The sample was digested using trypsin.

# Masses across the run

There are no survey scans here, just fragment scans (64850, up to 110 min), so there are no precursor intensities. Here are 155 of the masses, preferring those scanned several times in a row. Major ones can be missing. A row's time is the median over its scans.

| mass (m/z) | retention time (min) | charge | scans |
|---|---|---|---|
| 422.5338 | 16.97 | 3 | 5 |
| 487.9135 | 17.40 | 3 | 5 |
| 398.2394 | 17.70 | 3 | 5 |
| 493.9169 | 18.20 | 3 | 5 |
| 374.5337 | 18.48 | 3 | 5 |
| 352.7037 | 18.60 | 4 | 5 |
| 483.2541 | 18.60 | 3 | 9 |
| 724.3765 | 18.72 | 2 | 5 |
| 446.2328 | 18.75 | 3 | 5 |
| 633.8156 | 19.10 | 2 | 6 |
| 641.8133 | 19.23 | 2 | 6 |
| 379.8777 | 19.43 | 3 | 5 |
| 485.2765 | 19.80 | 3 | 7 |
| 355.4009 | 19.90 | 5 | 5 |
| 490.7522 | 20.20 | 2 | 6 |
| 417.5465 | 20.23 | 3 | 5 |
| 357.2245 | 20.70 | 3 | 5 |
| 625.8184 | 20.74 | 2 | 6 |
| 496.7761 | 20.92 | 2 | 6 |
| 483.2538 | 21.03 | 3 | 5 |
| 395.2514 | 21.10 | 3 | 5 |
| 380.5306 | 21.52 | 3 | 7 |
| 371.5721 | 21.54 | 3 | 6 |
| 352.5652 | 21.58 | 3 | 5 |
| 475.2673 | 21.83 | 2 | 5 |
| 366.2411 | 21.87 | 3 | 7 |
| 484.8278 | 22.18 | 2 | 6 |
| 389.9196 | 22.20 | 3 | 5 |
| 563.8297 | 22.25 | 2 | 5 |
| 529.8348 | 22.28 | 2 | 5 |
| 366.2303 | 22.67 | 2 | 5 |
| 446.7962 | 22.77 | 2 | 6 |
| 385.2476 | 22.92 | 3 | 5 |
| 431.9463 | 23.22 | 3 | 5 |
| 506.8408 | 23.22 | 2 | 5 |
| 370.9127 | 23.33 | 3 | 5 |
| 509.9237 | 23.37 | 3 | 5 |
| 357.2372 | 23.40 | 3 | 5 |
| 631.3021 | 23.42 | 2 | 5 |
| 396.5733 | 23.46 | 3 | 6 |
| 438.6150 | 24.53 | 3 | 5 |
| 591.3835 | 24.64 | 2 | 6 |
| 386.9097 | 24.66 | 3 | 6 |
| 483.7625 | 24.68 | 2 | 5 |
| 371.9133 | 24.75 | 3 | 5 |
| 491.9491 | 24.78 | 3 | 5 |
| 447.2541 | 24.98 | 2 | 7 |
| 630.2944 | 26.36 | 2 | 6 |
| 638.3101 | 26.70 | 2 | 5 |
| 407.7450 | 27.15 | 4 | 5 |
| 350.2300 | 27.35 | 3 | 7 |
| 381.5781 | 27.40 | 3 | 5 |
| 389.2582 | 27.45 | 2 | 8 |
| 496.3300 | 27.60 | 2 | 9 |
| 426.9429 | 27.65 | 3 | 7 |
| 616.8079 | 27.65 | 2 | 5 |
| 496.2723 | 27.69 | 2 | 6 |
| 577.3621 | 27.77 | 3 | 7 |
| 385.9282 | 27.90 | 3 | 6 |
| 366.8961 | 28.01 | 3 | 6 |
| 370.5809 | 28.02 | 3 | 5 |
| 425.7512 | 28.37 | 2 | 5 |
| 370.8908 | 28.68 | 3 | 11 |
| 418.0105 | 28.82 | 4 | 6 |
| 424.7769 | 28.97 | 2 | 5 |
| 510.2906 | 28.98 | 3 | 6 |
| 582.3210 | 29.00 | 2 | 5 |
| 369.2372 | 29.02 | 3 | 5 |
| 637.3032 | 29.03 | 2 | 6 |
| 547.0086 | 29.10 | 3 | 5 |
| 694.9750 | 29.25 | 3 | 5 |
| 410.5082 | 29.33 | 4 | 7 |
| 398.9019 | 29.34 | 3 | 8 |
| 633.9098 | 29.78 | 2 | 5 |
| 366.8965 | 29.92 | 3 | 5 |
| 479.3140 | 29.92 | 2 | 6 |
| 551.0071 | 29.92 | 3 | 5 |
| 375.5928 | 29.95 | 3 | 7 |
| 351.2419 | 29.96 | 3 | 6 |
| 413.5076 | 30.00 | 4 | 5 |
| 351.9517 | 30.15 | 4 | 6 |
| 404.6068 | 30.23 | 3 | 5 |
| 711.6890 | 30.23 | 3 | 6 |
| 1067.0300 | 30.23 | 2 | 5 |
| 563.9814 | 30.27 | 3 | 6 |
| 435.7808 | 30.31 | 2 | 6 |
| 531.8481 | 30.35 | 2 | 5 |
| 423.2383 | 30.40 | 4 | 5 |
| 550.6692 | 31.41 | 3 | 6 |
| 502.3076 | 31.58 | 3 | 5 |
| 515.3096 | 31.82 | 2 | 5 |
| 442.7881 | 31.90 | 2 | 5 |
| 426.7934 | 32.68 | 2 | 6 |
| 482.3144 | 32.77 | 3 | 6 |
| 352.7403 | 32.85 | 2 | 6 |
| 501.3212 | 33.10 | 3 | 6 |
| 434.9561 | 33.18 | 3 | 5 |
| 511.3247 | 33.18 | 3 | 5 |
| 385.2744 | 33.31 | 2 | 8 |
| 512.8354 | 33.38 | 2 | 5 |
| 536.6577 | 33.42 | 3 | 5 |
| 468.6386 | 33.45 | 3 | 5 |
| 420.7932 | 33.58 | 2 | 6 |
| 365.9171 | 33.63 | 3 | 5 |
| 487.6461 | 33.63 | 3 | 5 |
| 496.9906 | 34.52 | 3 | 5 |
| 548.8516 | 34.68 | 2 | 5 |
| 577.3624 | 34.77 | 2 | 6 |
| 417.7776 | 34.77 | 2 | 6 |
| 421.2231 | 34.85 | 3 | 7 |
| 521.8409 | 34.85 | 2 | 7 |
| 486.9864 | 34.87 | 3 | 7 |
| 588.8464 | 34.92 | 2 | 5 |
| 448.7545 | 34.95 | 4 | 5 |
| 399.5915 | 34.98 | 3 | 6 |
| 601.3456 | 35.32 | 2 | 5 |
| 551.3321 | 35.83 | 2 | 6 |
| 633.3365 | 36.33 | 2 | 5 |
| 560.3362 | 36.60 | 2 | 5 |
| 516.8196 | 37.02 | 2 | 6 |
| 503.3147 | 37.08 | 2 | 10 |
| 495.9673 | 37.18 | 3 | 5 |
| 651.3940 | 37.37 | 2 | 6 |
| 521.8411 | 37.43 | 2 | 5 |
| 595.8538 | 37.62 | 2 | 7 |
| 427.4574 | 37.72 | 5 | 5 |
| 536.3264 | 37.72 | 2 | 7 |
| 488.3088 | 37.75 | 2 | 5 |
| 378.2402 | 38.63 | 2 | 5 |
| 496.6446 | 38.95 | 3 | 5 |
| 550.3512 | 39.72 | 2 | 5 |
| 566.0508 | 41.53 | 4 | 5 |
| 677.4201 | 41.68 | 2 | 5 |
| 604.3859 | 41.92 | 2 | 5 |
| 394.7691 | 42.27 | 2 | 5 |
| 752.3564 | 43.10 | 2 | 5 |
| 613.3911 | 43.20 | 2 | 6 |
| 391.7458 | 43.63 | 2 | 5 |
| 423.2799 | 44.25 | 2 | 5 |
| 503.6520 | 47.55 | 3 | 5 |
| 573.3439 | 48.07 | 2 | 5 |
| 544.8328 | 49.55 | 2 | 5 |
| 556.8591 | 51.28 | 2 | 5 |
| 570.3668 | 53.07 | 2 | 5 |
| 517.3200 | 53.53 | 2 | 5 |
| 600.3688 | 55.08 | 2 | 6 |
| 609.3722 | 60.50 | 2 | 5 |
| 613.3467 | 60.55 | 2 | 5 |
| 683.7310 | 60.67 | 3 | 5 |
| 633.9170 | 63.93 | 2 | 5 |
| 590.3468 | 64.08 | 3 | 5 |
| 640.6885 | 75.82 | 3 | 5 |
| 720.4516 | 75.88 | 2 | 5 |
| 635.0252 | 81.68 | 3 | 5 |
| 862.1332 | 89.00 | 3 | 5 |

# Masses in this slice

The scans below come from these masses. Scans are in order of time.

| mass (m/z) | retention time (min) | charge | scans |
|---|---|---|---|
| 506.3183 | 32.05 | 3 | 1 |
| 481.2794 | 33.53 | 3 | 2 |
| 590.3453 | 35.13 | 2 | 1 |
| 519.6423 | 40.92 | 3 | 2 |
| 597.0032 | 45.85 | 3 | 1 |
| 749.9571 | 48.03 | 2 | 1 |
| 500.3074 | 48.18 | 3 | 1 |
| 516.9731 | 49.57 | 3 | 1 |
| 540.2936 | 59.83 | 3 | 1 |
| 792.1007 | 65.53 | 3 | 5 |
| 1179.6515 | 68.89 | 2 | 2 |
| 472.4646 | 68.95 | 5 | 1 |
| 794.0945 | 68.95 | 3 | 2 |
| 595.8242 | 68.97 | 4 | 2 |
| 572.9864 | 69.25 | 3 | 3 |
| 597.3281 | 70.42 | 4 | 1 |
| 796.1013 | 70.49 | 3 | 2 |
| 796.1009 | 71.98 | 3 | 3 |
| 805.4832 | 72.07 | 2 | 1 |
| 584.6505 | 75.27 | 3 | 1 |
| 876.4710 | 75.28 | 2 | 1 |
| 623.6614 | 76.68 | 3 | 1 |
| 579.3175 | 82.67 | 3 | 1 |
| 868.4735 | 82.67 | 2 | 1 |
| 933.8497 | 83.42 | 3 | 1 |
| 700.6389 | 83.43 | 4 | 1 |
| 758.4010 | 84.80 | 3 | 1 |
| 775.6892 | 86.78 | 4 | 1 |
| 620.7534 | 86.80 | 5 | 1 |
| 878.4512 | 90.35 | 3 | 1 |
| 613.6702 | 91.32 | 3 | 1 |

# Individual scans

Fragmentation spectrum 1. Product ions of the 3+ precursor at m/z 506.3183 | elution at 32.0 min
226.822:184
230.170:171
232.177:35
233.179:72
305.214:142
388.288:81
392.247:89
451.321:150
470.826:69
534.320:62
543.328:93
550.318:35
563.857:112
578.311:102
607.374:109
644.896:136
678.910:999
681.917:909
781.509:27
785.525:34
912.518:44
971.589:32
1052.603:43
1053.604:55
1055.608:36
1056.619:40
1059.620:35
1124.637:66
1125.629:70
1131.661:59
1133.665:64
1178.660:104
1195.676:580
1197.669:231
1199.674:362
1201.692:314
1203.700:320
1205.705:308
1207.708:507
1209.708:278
Fragment ions: -
Proposed sequence: no reliable match

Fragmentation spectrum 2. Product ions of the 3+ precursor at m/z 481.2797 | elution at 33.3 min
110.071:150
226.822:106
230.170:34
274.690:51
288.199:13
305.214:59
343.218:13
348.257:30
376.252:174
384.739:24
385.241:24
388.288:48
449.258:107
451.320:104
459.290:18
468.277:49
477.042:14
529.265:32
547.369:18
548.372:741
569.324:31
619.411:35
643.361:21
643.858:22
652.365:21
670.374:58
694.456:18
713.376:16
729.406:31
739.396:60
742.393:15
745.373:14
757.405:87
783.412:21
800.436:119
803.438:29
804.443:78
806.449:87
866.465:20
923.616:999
Fragment ions:
110.071	imm. H
274.690	y2(2+)
305.214	intact tag
343.218	y3(2+)
451.320	y1
468.277	b1
548.372	y2
569.324	b2
652.365	b3-H2O
670.374	b3
729.406	a4
739.396	b4-H2O
757.405	b4
Proposed sequence: [TMTpro]-YTTSHPK[TMTpro]
ID confidence: confident, 99%

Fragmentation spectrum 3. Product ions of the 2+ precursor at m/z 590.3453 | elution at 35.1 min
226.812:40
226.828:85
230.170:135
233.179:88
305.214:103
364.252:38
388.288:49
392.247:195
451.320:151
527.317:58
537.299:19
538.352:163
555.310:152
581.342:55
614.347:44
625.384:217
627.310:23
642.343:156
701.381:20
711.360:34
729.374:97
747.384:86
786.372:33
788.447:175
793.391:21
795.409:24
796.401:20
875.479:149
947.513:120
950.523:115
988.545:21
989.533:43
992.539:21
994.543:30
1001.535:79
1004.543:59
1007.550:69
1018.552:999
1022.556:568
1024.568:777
Fragment ions: -
Proposed sequence: unknown

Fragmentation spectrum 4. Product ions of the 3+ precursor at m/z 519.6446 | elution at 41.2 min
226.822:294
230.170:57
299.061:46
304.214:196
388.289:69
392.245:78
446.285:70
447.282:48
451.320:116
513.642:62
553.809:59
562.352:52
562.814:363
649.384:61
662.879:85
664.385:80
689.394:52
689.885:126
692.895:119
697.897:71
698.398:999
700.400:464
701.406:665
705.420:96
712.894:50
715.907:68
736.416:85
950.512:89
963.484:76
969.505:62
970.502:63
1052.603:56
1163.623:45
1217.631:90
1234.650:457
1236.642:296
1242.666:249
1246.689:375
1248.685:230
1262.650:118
Fragment ions:
304.214	y2(2+)
392.245	b1
451.320	y1
513.642	precursor-H2O(3+)
553.809	b8(2+)
562.352	b3
649.384	b4
705.420	y3-NH3
736.416	b5
950.512	b7
1052.603	y7
Proposed sequence: [TMTpro]-SLGSSVDRK[TMTpro]
ID confidence: probable, 90%

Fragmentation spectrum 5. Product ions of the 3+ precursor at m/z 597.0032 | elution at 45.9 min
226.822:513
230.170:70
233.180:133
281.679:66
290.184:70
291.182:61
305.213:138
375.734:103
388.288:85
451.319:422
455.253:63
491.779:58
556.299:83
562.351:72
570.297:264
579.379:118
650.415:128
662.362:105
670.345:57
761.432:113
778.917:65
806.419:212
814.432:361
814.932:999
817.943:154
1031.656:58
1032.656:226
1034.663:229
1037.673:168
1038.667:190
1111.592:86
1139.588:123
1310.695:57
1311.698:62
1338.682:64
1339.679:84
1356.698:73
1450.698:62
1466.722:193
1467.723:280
Fragment ions:
281.679	y2-NH3(2+)
305.213	intact tag
451.319	y1
455.253	b5(2+)
562.351	y2-NH3
570.297	b7(2+)
579.379	y2
650.415	y3
662.362	b3-NH3
761.432	b4-NH3
1111.592	a7
1139.588	b7
1310.695	a9
1311.698	a9 M+1
1338.682	b9
1339.679	b9 M+1
Proposed sequence: [TMTpro]-RSMVMTEAQK[TMTpro]
ID confidence: probable, 90%

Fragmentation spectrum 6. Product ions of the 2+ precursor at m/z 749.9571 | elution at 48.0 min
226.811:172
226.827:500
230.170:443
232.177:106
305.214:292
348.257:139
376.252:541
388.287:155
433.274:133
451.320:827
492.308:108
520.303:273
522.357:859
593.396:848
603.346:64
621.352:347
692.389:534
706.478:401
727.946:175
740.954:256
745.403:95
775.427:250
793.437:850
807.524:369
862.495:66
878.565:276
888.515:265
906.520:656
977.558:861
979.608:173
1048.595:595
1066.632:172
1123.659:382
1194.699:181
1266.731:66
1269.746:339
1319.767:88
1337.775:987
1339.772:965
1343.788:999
Fragment ions:
305.214	intact tag
348.257	a1
376.252	b1
433.274	b2
451.320	y1
492.308	a3
520.303	b3
522.357	y2
593.396	y3
603.346	b4-H2O
621.352	b4
692.389	b5
706.478	y4
740.954	precursor-H2O(2+)
775.427	b6-H2O
793.437	b6
807.524	y5
878.565	y6
888.515	b7-H2O
906.520	b7
977.558	b8
979.608	y7
1048.595	b9
1066.632	y8
1123.659	y9
Proposed sequence: [TMTpro]-AGSTATLAAK[TMTpro]
ID confidence: confident, 99%

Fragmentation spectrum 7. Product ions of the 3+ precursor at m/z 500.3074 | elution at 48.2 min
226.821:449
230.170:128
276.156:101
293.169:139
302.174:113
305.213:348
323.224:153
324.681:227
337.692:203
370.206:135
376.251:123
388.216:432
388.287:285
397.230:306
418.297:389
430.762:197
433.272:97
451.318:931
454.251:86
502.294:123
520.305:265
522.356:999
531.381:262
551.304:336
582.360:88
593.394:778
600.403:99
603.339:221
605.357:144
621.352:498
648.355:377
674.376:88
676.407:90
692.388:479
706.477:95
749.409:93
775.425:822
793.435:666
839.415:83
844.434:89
Same neutral mass as scan 6, in a different charge state and at about the same time. The peaks in common include scan 6's b3, b4, b5, b6, y1, y2, y3 and y4.
Fragment ions:
305.213	intact tag
376.251	b1
433.272	b2
451.318	y1
502.294	b3-H2O
520.305	b3
522.356	y2
593.394	y3
603.339	b4-H2O
621.352	b4
674.376	b5-H2O
692.388	b5
706.477	y4
775.425	b6-H2O
793.435	b6
Proposed sequence: [TMTpro]-AGSTATLAAK[TMTpro]
ID confidence: confident, 99%

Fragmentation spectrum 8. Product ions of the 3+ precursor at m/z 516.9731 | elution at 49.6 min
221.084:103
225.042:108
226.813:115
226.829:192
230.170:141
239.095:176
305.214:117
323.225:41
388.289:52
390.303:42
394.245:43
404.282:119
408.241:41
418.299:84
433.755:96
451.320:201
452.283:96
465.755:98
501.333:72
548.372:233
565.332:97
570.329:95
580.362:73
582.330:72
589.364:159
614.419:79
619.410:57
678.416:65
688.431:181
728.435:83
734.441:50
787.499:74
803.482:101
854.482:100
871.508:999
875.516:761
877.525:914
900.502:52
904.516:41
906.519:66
Fragment ions:
305.214	intact tag
390.303	a1
408.241	b4(2+)
418.299	b1
451.320	y1
465.755	b5(2+)
501.333	b2-CH4SO
548.372	y2
565.332	b2
614.419	b3-CH4SO
619.410	y3
678.416	b3
734.441	y4
Proposed sequence: [TMTpro]-IM[Oxidation]IHDAPK[TMTpro]
ID confidence: confident, 99%

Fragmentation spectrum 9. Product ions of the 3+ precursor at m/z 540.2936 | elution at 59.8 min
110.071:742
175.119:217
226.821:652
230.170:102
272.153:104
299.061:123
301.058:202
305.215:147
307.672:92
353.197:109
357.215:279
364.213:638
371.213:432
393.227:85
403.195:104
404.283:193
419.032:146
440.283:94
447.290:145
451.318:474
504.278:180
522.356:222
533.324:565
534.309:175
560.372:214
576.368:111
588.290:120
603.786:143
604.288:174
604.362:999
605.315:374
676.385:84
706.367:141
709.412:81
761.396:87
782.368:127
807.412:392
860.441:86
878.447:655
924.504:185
Fragment ions:
110.071	imm. H
175.119	y1
305.215	intact tag
371.213	b4(2+)
404.283	b1
533.324	b2
576.368	a3
588.290	y4-NH3
604.362	b3
605.315	y4
706.367	y5
807.412	y6
860.441	y7-H2O
878.447	y7
Proposed sequence: [TMTpro]-VEAHATTPFWR
ID confidence: confident, 99%

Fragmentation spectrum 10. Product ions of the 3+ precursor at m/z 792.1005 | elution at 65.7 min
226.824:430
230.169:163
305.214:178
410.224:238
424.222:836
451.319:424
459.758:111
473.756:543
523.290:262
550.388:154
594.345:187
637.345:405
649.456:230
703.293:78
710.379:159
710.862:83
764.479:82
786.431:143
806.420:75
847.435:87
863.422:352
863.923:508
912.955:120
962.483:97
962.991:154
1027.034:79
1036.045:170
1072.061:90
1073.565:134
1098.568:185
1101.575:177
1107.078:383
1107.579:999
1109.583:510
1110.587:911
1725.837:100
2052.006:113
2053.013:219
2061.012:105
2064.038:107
Fragment ions:
305.214	intact tag
451.319	y1
523.290	b6-H2O(2+)
550.388	y2
649.456	y3
764.479	y4
786.431	precursor-NH3(3+)
863.422	b12(2+)
863.923	b12(2+) M+1
912.955	b13(2+)
962.483	b14(2+)
962.991	b14(2+) M+1
1725.837	b12
Proposed sequence: [TMTpro]-W[Oxidation]EGITRPYSAEDVVK[TMTpro]
ID confidence: unlikely, 35%
Other candidates: something else [likely, 65%]

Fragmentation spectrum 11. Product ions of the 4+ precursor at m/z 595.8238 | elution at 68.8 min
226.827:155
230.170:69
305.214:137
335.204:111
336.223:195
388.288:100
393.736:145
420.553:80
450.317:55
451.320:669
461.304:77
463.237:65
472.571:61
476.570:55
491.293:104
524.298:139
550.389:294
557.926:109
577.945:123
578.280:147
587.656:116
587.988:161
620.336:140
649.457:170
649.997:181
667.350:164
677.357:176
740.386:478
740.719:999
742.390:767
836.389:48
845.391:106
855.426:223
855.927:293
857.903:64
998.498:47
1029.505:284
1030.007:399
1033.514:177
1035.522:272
Fragment ions:
305.214	intact tag
393.736	y4(2+)
451.320	y1
491.293	b1
524.298	b6(2+)
550.389	y2
587.656	y13(3+)
587.988	y13(3+) M+1
620.336	b2
649.457	y3
667.350	y9(2+)
677.357	b3
857.903	b12-NH3(2+)
Proposed sequence: [TMTpro]-WEGITRPYSAEDVVK[TMTpro] and a sodium ion in place of a proton (+21.982 Da), position not fixed by the fragments
ID confidence: probable, 90%

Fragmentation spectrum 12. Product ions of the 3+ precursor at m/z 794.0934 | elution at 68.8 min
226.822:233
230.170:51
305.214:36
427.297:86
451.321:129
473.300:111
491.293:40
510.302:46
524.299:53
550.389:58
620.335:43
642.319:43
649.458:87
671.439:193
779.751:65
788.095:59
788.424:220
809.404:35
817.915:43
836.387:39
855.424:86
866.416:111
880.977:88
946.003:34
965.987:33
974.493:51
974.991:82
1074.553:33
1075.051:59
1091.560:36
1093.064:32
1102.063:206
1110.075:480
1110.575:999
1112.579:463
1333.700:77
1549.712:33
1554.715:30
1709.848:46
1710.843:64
Fragment ions:
305.214	intact tag
451.321	y1
491.293	b1
524.299	b6(2+)
550.389	y2
620.335	b2
649.458	y3
788.095	precursor-H2O(3+)
788.424	precursor-NH3(3+)
866.416	b12(2+)
880.977	y13(2+)
1333.700	y9
Proposed sequence: [TMTpro]-WEGITRPYSAEDVVK[TMTpro] + a sodium ion in place of a proton (+21.982 Da) (site open)
ID confidence: possible, 40%
Other candidates: something else [possible, 60%]

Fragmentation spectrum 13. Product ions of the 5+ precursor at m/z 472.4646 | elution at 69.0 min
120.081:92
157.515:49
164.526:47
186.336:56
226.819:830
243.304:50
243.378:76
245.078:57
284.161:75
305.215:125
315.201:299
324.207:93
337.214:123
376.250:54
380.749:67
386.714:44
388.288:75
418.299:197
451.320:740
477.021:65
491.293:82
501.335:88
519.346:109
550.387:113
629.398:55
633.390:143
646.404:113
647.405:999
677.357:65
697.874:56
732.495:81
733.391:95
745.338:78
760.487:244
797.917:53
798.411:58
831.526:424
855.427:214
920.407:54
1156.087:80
Compared with scan 11, the neutral mass is about 21.98 Da lighter. Recurring here: that scan's b1, b3, y1 and y2.
Fragment ions:
305.215	intact tag
451.320	y1
491.293	b1
550.387	y2
677.357	b3
697.874	b9(2+)
733.391	b10(2+)
797.917	b11(2+)
855.427	b12(2+)
Proposed sequence: [TMTpro]-WEGITRPYSAEDVVK[TMTpro]
ID confidence: confident, 99%

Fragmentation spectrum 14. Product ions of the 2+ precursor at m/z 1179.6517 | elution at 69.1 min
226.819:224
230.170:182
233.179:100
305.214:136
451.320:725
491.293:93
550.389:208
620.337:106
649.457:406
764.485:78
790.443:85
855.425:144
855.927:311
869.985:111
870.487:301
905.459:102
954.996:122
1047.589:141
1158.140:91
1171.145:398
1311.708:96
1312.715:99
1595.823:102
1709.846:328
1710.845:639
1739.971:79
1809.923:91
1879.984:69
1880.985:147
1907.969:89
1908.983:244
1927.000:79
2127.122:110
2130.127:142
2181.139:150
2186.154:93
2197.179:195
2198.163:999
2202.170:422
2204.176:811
The same neutral mass as scan 13, at another charge and at about the same time. Recurring here: scan 13's b1, b12(2+), y1 and y2.
Fragment ions:
305.214	intact tag
451.320	y1
491.293	b1
550.389	y2
620.337	b2
649.457	y3
764.485	y4
790.443	b4
855.425	b12(2+)
869.985	y13(2+)
1047.589	b6
1171.145	precursor-NH3(2+)
1311.708	y9
1312.715	y9 M+1
1709.846	b12
1710.845	b12 M+1
1879.984	a14
1880.985	a14 M+1
1907.969	b14
Proposed sequence: [TMTpro]-WEGITRPYSAEDVVK[TMTpro]
ID confidence: confident, 99%

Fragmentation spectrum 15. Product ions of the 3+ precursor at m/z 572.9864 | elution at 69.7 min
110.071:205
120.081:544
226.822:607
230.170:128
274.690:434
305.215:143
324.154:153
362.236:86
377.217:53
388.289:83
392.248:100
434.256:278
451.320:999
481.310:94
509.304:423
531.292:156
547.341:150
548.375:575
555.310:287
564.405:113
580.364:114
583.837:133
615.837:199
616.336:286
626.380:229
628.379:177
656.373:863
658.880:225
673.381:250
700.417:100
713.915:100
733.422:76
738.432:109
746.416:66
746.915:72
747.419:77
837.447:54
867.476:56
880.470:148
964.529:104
Fragment ions:
120.081	imm. F
305.215	intact tag
324.154	int(PPE)
362.236	b1
451.320	y1
481.310	a2
509.304	b2
531.292	y7(2+)
580.364	y2
628.379	a3
656.373	b3
738.432	y4
867.476	y5
964.529	y6
Proposed sequence: [TMTpro]-GFFPPEASEK[TMTpro]
ID confidence: confident, 99%

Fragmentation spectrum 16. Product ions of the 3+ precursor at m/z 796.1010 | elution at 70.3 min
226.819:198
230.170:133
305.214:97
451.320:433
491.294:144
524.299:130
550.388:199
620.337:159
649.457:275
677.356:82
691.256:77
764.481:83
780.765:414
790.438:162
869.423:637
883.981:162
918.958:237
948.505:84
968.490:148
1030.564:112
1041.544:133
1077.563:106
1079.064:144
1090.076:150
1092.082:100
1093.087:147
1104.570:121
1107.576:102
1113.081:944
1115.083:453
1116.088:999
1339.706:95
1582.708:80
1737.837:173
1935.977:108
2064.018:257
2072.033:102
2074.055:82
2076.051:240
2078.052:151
Compared with scan 14, the neutral mass is about 27.99 Da heavier. Recurring here: scan 14's b1, b2, b4, y1, y2, y3 and y4. Moved by the same mass, divided by the ion's charge: scan 14's b12 to 1737.837, b12(2+) to 869.423, b14 to 1935.977, y9 to 1339.706, y13(2+) to 883.981.
Fragment ions:
305.214	intact tag
451.320	y1
491.294	b1
524.299	b6(2+)
550.388	y2
620.337	b2
649.457	y3
677.356	b3
691.256	int(PYS[Formyl]AED)
764.481	y4
790.438	b4
869.423	b12(2+)
883.981	y13(2+)
918.958	b13(2+)
948.505	y14(2+)
968.490	b14(2+)
1030.564	b6-NH3
1339.706	y9
1737.837	b12
1935.977	b14
Proposed sequence: [TMTpro]-WEGITRPYS[Formyl]AEDVVK[TMTpro]
ID confidence: probable, 85%
Other candidates: something else [unlikely, 15%]

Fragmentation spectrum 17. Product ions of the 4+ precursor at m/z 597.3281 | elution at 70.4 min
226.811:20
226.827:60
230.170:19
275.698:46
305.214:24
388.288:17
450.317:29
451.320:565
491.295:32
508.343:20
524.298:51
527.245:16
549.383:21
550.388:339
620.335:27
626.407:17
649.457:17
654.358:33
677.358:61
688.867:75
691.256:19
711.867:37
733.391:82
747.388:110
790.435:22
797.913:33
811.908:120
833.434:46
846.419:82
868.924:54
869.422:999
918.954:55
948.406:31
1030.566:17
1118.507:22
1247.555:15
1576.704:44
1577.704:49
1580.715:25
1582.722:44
The same neutral mass as scan 16, at another charge and at about the same time. Shared peaks include that scan's b3, b4, b6(2+), b12(2+), b13(2+), y1, y2 and y3.
Fragment ions:
275.698	y2(2+)
305.214	intact tag
451.320	y1
491.295	b1
524.298	b6(2+)
550.388	y2
620.335	b2
649.457	y3
654.358	b8(2+)
677.358	b3
691.256	int(PYS[Formyl]AED)
711.867	b9(2+)
747.388	b10(2+)
790.435	b4
811.908	b11(2+)
869.422	b12(2+)
918.954	b13(2+)
1030.566	b6-NH3
Proposed sequence: [TMTpro]-WEGITRPYS[Formyl]AEDVVK[TMTpro]
ID confidence: probable, 90%

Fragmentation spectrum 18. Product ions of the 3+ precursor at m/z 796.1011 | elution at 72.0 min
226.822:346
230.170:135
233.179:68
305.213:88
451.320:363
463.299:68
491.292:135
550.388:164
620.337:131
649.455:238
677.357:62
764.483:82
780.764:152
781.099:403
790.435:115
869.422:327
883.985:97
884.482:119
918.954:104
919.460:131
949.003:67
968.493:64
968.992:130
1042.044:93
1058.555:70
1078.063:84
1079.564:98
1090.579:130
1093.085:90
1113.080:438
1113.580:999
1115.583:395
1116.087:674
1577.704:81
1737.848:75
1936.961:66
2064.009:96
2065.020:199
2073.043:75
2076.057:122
Same precursor as scan 16, but 2 min later. A modification may sit on another residue here, which would move the fragments between the two sites. Shared peaks include scan 16's b12(2+), b13(2+), b14(2+), y1, y2, y3, y4 and y13(2+).
Fragment ions:
305.213	intact tag
451.320	y1
463.299	a1
491.292	b1
550.388	y2
620.337	b2
649.455	y3
677.357	b3
764.483	y4
790.435	b4
869.422	b12(2+)
883.985	y13(2+)
884.482	y13(2+) M+1
918.954	b13(2+)
919.460	b13(2+) M+1
968.493	b14(2+)
968.992	b14(2+) M+1
1058.555	b6-NH3
1737.848	b12
Proposed sequence: [TMTpro]-WEGIT[Formyl]RPYSAEDVVK[TMTpro]
ID confidence: likely, 80%
Other candidates: [TMTpro]-WEGITRPYS[Formyl]AEDVVK[TMTpro] [unlikely, 10%]; something else [unlikely, 10%]

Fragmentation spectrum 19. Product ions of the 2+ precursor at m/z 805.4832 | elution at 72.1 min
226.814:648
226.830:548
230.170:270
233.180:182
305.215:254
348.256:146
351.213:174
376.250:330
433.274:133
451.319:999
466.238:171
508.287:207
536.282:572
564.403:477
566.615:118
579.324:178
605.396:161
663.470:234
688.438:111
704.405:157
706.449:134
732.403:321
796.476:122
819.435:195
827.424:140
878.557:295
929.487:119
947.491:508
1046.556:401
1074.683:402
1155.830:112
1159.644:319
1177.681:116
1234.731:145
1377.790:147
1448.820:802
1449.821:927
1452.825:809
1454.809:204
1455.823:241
Fragment ions:
305.215	intact tag
348.256	a1
376.250	b1
433.274	b2
451.319	y1
508.287	a3
536.282	b3
564.403	y2
663.470	y3
704.405	a5
732.403	b5
796.476	precursor-H2O(2+)
819.435	b6
878.557	y5
929.487	b7-H2O
947.491	b7
1046.556	b8
1074.683	y7
1159.644	b9
1177.681	y8
Proposed sequence: [TMTpro]-AGCPVSQVLK[TMTpro]
ID confidence: confident, 99%

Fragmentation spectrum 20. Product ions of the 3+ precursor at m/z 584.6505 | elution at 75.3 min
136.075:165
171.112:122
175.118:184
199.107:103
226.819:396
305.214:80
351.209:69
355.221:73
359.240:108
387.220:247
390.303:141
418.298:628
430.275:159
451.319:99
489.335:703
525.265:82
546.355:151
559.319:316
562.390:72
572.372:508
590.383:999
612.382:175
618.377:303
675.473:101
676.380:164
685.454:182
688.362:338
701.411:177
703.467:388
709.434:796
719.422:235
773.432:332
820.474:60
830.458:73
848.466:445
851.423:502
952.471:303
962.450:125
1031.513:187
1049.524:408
Fragment ions:
171.112	int(GL)
175.118	y1
305.214	intact tag
355.221	y7-CH4SO(2+)
359.240	y3
387.220	y7(2+)
390.303	a1
418.298	b1
489.335	b2
590.383	a3
612.382	y6-CH4SO
618.377	b3
676.380	y6
701.411	b4-H2O
709.434	y7-CH4SO
719.422	b4
773.432	y7
820.474	a5
830.458	b5-H2O
848.466	b5
Proposed sequence: [TMTpro]-IAETEMPGLM[Oxidation]ALR
ID confidence: confident, 99%
Another precursor seems to contribute: [TMTpro]-LATLPTYEEAIAR, 3+, precursor 584.67. Ions: y4 430.275, y5 559.319, y6 688.362, b4 703.467, y7 851.423, y8 952.471, y9 1049.524

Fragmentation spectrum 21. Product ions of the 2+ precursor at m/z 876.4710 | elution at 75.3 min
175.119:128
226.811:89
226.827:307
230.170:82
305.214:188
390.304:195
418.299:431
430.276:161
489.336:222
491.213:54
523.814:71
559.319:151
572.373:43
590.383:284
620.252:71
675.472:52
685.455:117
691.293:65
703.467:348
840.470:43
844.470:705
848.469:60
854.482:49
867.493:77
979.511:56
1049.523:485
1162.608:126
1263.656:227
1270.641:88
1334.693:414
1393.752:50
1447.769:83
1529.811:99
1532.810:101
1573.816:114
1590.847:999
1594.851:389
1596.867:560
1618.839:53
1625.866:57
Same neutral mass as scan 20, in a different charge state and at about the same time. Recurring here: that scan's b1, b2, b5 and y1.
Fragment ions:
175.119	y1
305.214	intact tag
390.304	a1
418.299	b1
489.336	b2
590.383	a3
844.470	precursor-CH4SO(2+)
848.469	b5
979.511	b6
1270.641	y12-CH4SO
Proposed sequence: [TMTpro]-IAETEMPGLM[Oxidation]ALR
ID confidence: likely, 75%
Other candidates: [TMTpro]-IATEEMPGLM[Oxidation]ALR [unlikely, 10%]; [TMTpro]-IAETEM[Oxidation]PGLMALR [unlikely, 5%]
Another precursor seems to contribute: [TMTpro]-LATLPTYEEAIAR, 2+, precursor 876.50. Ions: y4 430.276, y5 559.319, b4 703.467, y9 1049.523, y10 1162.608, y11 1263.656, y12 1334.693, b10 1393.752

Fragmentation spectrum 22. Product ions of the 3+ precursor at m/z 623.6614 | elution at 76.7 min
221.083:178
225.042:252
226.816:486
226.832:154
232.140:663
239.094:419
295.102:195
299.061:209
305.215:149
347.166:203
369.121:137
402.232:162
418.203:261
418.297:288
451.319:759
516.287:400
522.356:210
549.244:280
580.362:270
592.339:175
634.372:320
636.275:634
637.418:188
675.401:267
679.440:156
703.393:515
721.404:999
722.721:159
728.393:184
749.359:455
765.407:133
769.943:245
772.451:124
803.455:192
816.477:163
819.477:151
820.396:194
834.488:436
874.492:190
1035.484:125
Fragment ions:
232.140	y2
305.215	intact tag
347.166	y3
418.203	y4
418.297	b1
549.244	y5
634.372	b3
636.275	y6
703.393	b4-H2O
721.404	b4
749.359	y7
816.477	b5-H2O
820.396	y8
834.488	b5
1035.484	y10
Proposed sequence: [TMTpro]-LSESINTALSMAN[Deamidated]GR
ID confidence: probable, 85%
Other candidates: [TMTpro]-LSESINTAISMAN[Deamidated]GR [unlikely, 10%]

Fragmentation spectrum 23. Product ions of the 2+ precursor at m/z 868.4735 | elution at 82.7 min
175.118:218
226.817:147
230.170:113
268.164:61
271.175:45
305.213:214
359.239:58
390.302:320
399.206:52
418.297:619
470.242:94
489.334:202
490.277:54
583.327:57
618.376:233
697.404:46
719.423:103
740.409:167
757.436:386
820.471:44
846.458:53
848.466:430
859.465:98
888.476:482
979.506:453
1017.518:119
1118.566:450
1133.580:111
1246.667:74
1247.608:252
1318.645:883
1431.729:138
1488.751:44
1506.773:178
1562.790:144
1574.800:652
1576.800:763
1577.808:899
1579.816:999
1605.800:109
Compared with scan 20, the neutral mass is about 16.00 Da lighter. Recurring here: that scan's b1, b2, b3, b4, b5, y1 and y3. Shifted by that mass: scan 20's y7 to 757.436.
Fragment ions:
175.118	y1
268.164	int(PGL)
271.175	y2-NH3
305.213	intact tag
359.239	y3
390.302	a1
399.206	int(MPGL)
418.297	b1
470.242	int(PGLMA)
489.334	b2
490.277	y4
583.327	int(PGLMAL)
618.376	b3
719.423	b4
740.409	y7-NH3
757.436	y7
820.471	a5
848.466	b5
859.465	precursor-H2O(2+)
888.476	y8
979.506	b6
1017.518	y9
1118.566	y10
1133.580	b8
1246.667	b9
1247.608	y11
1318.645	y12
Proposed sequence: [TMTpro]-IAETEMPGLMALR
ID confidence: confident, 99%

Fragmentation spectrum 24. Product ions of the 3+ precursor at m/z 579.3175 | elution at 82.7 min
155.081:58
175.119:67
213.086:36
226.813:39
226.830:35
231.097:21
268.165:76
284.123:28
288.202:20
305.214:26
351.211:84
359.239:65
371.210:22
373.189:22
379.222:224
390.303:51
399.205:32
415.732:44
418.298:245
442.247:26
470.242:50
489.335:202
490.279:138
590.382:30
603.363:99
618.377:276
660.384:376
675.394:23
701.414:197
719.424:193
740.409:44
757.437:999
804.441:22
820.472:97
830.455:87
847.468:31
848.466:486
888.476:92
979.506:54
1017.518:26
The same neutral mass as scan 23, at another charge and at about the same time. The peaks in common include scan 23's b5, b6, y1, y3, y4, y7, y8 and y9.
Fragment ions:
155.081	int(PG)
175.119	y1
213.086	int(ET-H2O)
231.097	int(ET)
268.165	int(PGL)
288.202	y2
305.214	intact tag
359.239	y3
373.189	int(GLMA)
379.222	y7(2+)
390.303	a1
399.205	int(MPGL)
418.298	b1
470.242	int(PGLMA)
489.335	b2
490.279	y4
590.382	a3
603.363	y5
618.377	b3
660.384	y6
701.414	b4-H2O
719.424	b4
740.409	y7-NH3
757.437	y7
820.472	a5
830.455	b5-H2O
848.466	b5
888.476	y8
979.506	b6
1017.518	y9
Proposed sequence: [TMTpro]-IAETEMPGLMALR
ID confidence: confident, 99%

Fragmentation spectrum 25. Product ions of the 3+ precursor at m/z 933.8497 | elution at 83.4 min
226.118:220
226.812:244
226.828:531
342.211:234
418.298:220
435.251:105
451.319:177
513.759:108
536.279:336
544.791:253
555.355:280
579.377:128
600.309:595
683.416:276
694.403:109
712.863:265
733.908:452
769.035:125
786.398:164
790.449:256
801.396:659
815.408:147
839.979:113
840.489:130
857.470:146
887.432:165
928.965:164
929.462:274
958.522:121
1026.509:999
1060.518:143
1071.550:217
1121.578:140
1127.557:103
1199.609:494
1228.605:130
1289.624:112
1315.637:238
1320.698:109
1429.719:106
Fragment ions:
451.319	y1
579.377	y2
694.403	y3
733.908	b7(2+)
790.449	b8(2+)
839.979	b9(2+)
857.470	y4
958.522	y5
1121.578	y6
Proposed sequence: [TMTpro]-WK[TMTpro]DLDAEIVYTYDQK[TMTpro]
ID confidence: confident, 99%
Another precursor seems to contribute: [TMTpro]-LHQWSDQPQFGLDFDNALSTTPQPNTWQR, 4+, precursor 933.71. Ions: b2 555.355, b3 683.416, y6 801.396, y7 929.462, y8 1026.509, b6 1071.550, y9 1127.557, b7 1199.609, y10 1228.605, y11 1315.637

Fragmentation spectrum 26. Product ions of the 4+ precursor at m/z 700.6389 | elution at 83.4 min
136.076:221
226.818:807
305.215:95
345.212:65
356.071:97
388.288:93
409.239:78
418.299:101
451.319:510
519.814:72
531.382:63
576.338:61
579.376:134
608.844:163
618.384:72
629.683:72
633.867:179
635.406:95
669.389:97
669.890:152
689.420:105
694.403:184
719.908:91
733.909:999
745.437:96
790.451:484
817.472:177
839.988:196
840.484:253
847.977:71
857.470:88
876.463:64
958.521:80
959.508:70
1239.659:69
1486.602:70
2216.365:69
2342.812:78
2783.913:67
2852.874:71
Same neutral mass as scan 25, in a different charge state and at about the same time. The peaks in common include that scan's b7(2+), b8(2+), b9(2+), y1, y2, y3, y4 and y5.
Fragment ions:
136.076	imm. Y
305.215	intact tag
451.319	y1
519.814	b3(2+)
579.376	y2
633.867	b5(2+)
669.389	b6(2+)
669.890	b6(2+) M+1
694.403	y3
733.909	b7(2+)
790.451	b8(2+)
839.988	b9(2+)
840.484	b9(2+) M+1
857.470	y4
958.521	y5
Proposed sequence: [TMTpro]-WK[TMTpro]DLDAEIVYTYDQK[TMTpro]
ID confidence: confident, 99%

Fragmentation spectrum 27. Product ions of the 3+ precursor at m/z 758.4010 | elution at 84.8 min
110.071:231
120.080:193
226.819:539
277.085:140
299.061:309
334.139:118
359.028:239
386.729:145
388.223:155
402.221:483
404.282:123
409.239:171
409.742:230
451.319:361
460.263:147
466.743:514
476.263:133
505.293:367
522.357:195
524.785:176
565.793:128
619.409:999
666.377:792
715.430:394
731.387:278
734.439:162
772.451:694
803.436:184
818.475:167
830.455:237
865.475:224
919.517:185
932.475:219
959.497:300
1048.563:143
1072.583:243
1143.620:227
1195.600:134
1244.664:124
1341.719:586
Fragment ions:
110.071	imm. H
120.080	imm. F
402.221	b4(2+)
404.282	b1
466.743	b5(2+)
565.793	b7(2+)
666.377	b3
731.387	y7
803.436	b4
830.455	y8
932.475	b5
959.497	y9
1072.583	y10
1143.620	y11
1244.664	y12
1341.719	y13
Proposed sequence: [TMTpro]-VFDHEPTALEVAMSIGPR
ID confidence: confident, 99%

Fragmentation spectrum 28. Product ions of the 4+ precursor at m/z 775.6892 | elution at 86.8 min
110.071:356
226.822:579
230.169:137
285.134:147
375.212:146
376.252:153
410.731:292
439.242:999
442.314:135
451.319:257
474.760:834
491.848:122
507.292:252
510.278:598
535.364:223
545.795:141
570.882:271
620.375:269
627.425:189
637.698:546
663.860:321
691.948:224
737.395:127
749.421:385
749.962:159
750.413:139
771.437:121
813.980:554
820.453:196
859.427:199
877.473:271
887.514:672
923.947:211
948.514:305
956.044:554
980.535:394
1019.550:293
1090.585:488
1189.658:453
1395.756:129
Fragment ions:
110.071	imm. H
285.134	int(HF)
376.252	b1
442.314	y2(2+)
451.319	y1
491.848	y3(2+)
507.292	b2
535.364	y4(2+)
570.882	y5(2+)
620.375	b3
627.425	y6(2+)
637.698	y11(3+)
663.860	b11(2+)
691.948	y7(2+)
737.395	b12(2+)
749.421	b4
771.437	precursor-NH3(4+)
813.980	y9(2+)
820.453	b5
859.427	b14(2+)
877.473	b6
887.514	y10(2+)
923.947	b15(2+)
948.514	b7
956.044	y11(2+)
1019.550	b8
1090.585	b9
1189.658	b10
Proposed sequence: [TMTpro]-AMIEAGAAAVHFEDQ[Deamidated]LASVK[TMTpro]K[TMTpro]
ID confidence: confident, 99%

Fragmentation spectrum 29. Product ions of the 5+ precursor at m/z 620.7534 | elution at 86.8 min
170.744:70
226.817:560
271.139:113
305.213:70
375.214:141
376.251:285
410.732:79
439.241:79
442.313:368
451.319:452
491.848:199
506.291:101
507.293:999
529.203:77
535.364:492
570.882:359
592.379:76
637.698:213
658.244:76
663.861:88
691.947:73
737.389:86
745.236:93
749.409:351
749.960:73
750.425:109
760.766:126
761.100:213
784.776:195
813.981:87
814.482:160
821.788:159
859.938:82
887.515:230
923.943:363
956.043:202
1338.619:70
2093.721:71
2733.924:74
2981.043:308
Same neutral mass as scan 28, in a different charge state and at about the same time. Recurring here: that scan's y3(2+), y4(2+), y5(2+), y7(2+), y9(2+), y10(2+), y11(2+) and y11(3+).
Fragment ions:
271.139	int(AGAA)
305.213	intact tag
376.251	b1
442.313	y2(2+)
451.319	y1
491.848	y3(2+)
507.293	b2
529.203	int(HFED)
535.364	y4(2+)
570.882	y5(2+)
592.379	a3
637.698	y11(3+)
663.861	b11(2+)
691.947	y7(2+)
737.389	b12(2+)
749.409	b4
760.766	y16(3+)
761.100	y16(3+) M+1
813.981	y9(2+)
814.482	y9(2+) M+1
887.515	y10(2+)
923.943	b15(2+)
956.043	y11(2+)
Proposed sequence: [TMTpro]-AMIEAGAAAVHFEDQ[Deamidated]LASVK[TMTpro]K[TMTpro]
ID confidence: confident, 99%

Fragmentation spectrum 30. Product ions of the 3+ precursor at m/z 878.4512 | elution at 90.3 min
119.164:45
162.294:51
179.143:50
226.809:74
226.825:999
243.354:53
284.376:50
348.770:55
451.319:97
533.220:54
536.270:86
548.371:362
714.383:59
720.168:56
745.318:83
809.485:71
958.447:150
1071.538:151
Fragment ions:
451.319	y1
548.371	y2
714.383	b3
809.485	y4
958.447	b5
1071.538	b6
Proposed sequence: [TMTpro]-M[Oxidation]YVDEIFSGLDYANFPK[TMTpro]
ID confidence: probable, 90%

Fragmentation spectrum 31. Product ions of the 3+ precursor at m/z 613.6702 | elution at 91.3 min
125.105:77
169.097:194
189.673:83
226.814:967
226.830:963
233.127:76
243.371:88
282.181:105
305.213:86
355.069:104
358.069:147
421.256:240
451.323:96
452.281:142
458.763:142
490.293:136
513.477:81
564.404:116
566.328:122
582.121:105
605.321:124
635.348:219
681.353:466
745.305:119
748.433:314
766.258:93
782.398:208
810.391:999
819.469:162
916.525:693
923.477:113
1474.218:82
Fragment ions:
169.097	int(PA)
282.181	int(IPA)
305.213	intact tag
421.256	y3
452.281	b1
458.763	y8(2+)
566.328	b2
635.348	y5
681.353	b3
748.433	y6
782.398	a4
810.391	b4
819.469	y7
916.525	y8
923.477	b5
Proposed sequence: [TMTpro]-FNDEIPAIVDVFR
ID confidence: confident, 99%

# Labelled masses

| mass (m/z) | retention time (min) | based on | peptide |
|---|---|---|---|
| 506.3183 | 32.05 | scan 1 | not assigned |
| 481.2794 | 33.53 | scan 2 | [TMTpro]-YTTSHPK[TMTpro] |
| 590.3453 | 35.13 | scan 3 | not assigned |
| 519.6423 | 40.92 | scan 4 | [TMTpro]-SLGSSVDRK[TMTpro] |
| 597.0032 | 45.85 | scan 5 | [TMTpro]-RSMVMTEAQK[TMTpro] |
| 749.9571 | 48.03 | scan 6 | [TMTpro]-AGSTATLAAK[TMTpro] |
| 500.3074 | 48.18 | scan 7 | [TMTpro]-AGSTATLAAK[TMTpro] |
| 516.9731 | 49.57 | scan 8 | [TMTpro]-IM[Oxidation]IHDAPK[TMTpro] |
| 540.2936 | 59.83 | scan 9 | [TMTpro]-VEAHATTPFWR |
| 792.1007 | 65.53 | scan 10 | [TMTpro]-W[Oxidation]EGITRPYSAEDVVK[TMTpro] (only a guess) |
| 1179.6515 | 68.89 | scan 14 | [TMTpro]-WEGITRPYSAEDVVK[TMTpro] |
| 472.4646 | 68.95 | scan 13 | [TMTpro]-WEGITRPYSAEDVVK[TMTpro] |
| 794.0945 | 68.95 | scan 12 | [TMTpro]-WEGITRPYSAEDVVK[TMTpro] with a sodium ion in place of a proton (+21.982 Da) (unlocalised) (only a guess) |
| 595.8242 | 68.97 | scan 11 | [TMTpro]-WEGITRPYSAEDVVK[TMTpro] plus a sodium ion in place of a proton (+21.982 Da), site not determined |
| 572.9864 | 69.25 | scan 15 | [TMTpro]-GFFPPEASEK[TMTpro] |
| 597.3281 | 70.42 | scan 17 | [TMTpro]-WEGITRPYS[Formyl]AEDVVK[TMTpro] |
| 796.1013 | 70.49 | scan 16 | [TMTpro]-WEGITRPYS[Formyl]AEDVVK[TMTpro] |
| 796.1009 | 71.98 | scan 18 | [TMTpro]-WEGIT[Formyl]RPYSAEDVVK[TMTpro] (site uncertain) |
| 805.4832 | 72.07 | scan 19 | [TMTpro]-AGCPVSQVLK[TMTpro] |
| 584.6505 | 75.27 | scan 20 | [TMTpro]-IAETEMPGLM[Oxidation]ALR |
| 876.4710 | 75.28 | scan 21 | [TMTpro]-IAETEMPGLM[Oxidation]ALR (uncertain) |
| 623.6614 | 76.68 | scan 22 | [TMTpro]-LSESINTALSMAN[Deamidated]GR |
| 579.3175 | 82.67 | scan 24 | [TMTpro]-IAETEMPGLMALR |
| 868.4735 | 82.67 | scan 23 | [TMTpro]-IAETEMPGLMALR |
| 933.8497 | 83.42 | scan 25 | [TMTpro]-WK[TMTpro]DLDAEIVYTYDQK[TMTpro] |
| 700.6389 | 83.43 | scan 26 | [TMTpro]-WK[TMTpro]DLDAEIVYTYDQK[TMTpro] |
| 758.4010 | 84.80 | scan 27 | [TMTpro]-VFDHEPTALEVAMSIGPR |
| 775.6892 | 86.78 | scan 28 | [TMTpro]-AMIEAGAAAVHFEDQ[Deamidated]LASVK[TMTpro]K[TMTpro] |
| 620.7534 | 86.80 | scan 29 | [TMTpro]-AMIEAGAAAVHFEDQ[Deamidated]LASVK[TMTpro]K[TMTpro] |
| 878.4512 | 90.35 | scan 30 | [TMTpro]-M[Oxidation]YVDEIFSGLDYANFPK[TMTpro] |
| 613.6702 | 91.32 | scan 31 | [TMTpro]-FNDEIPAIVDVFR |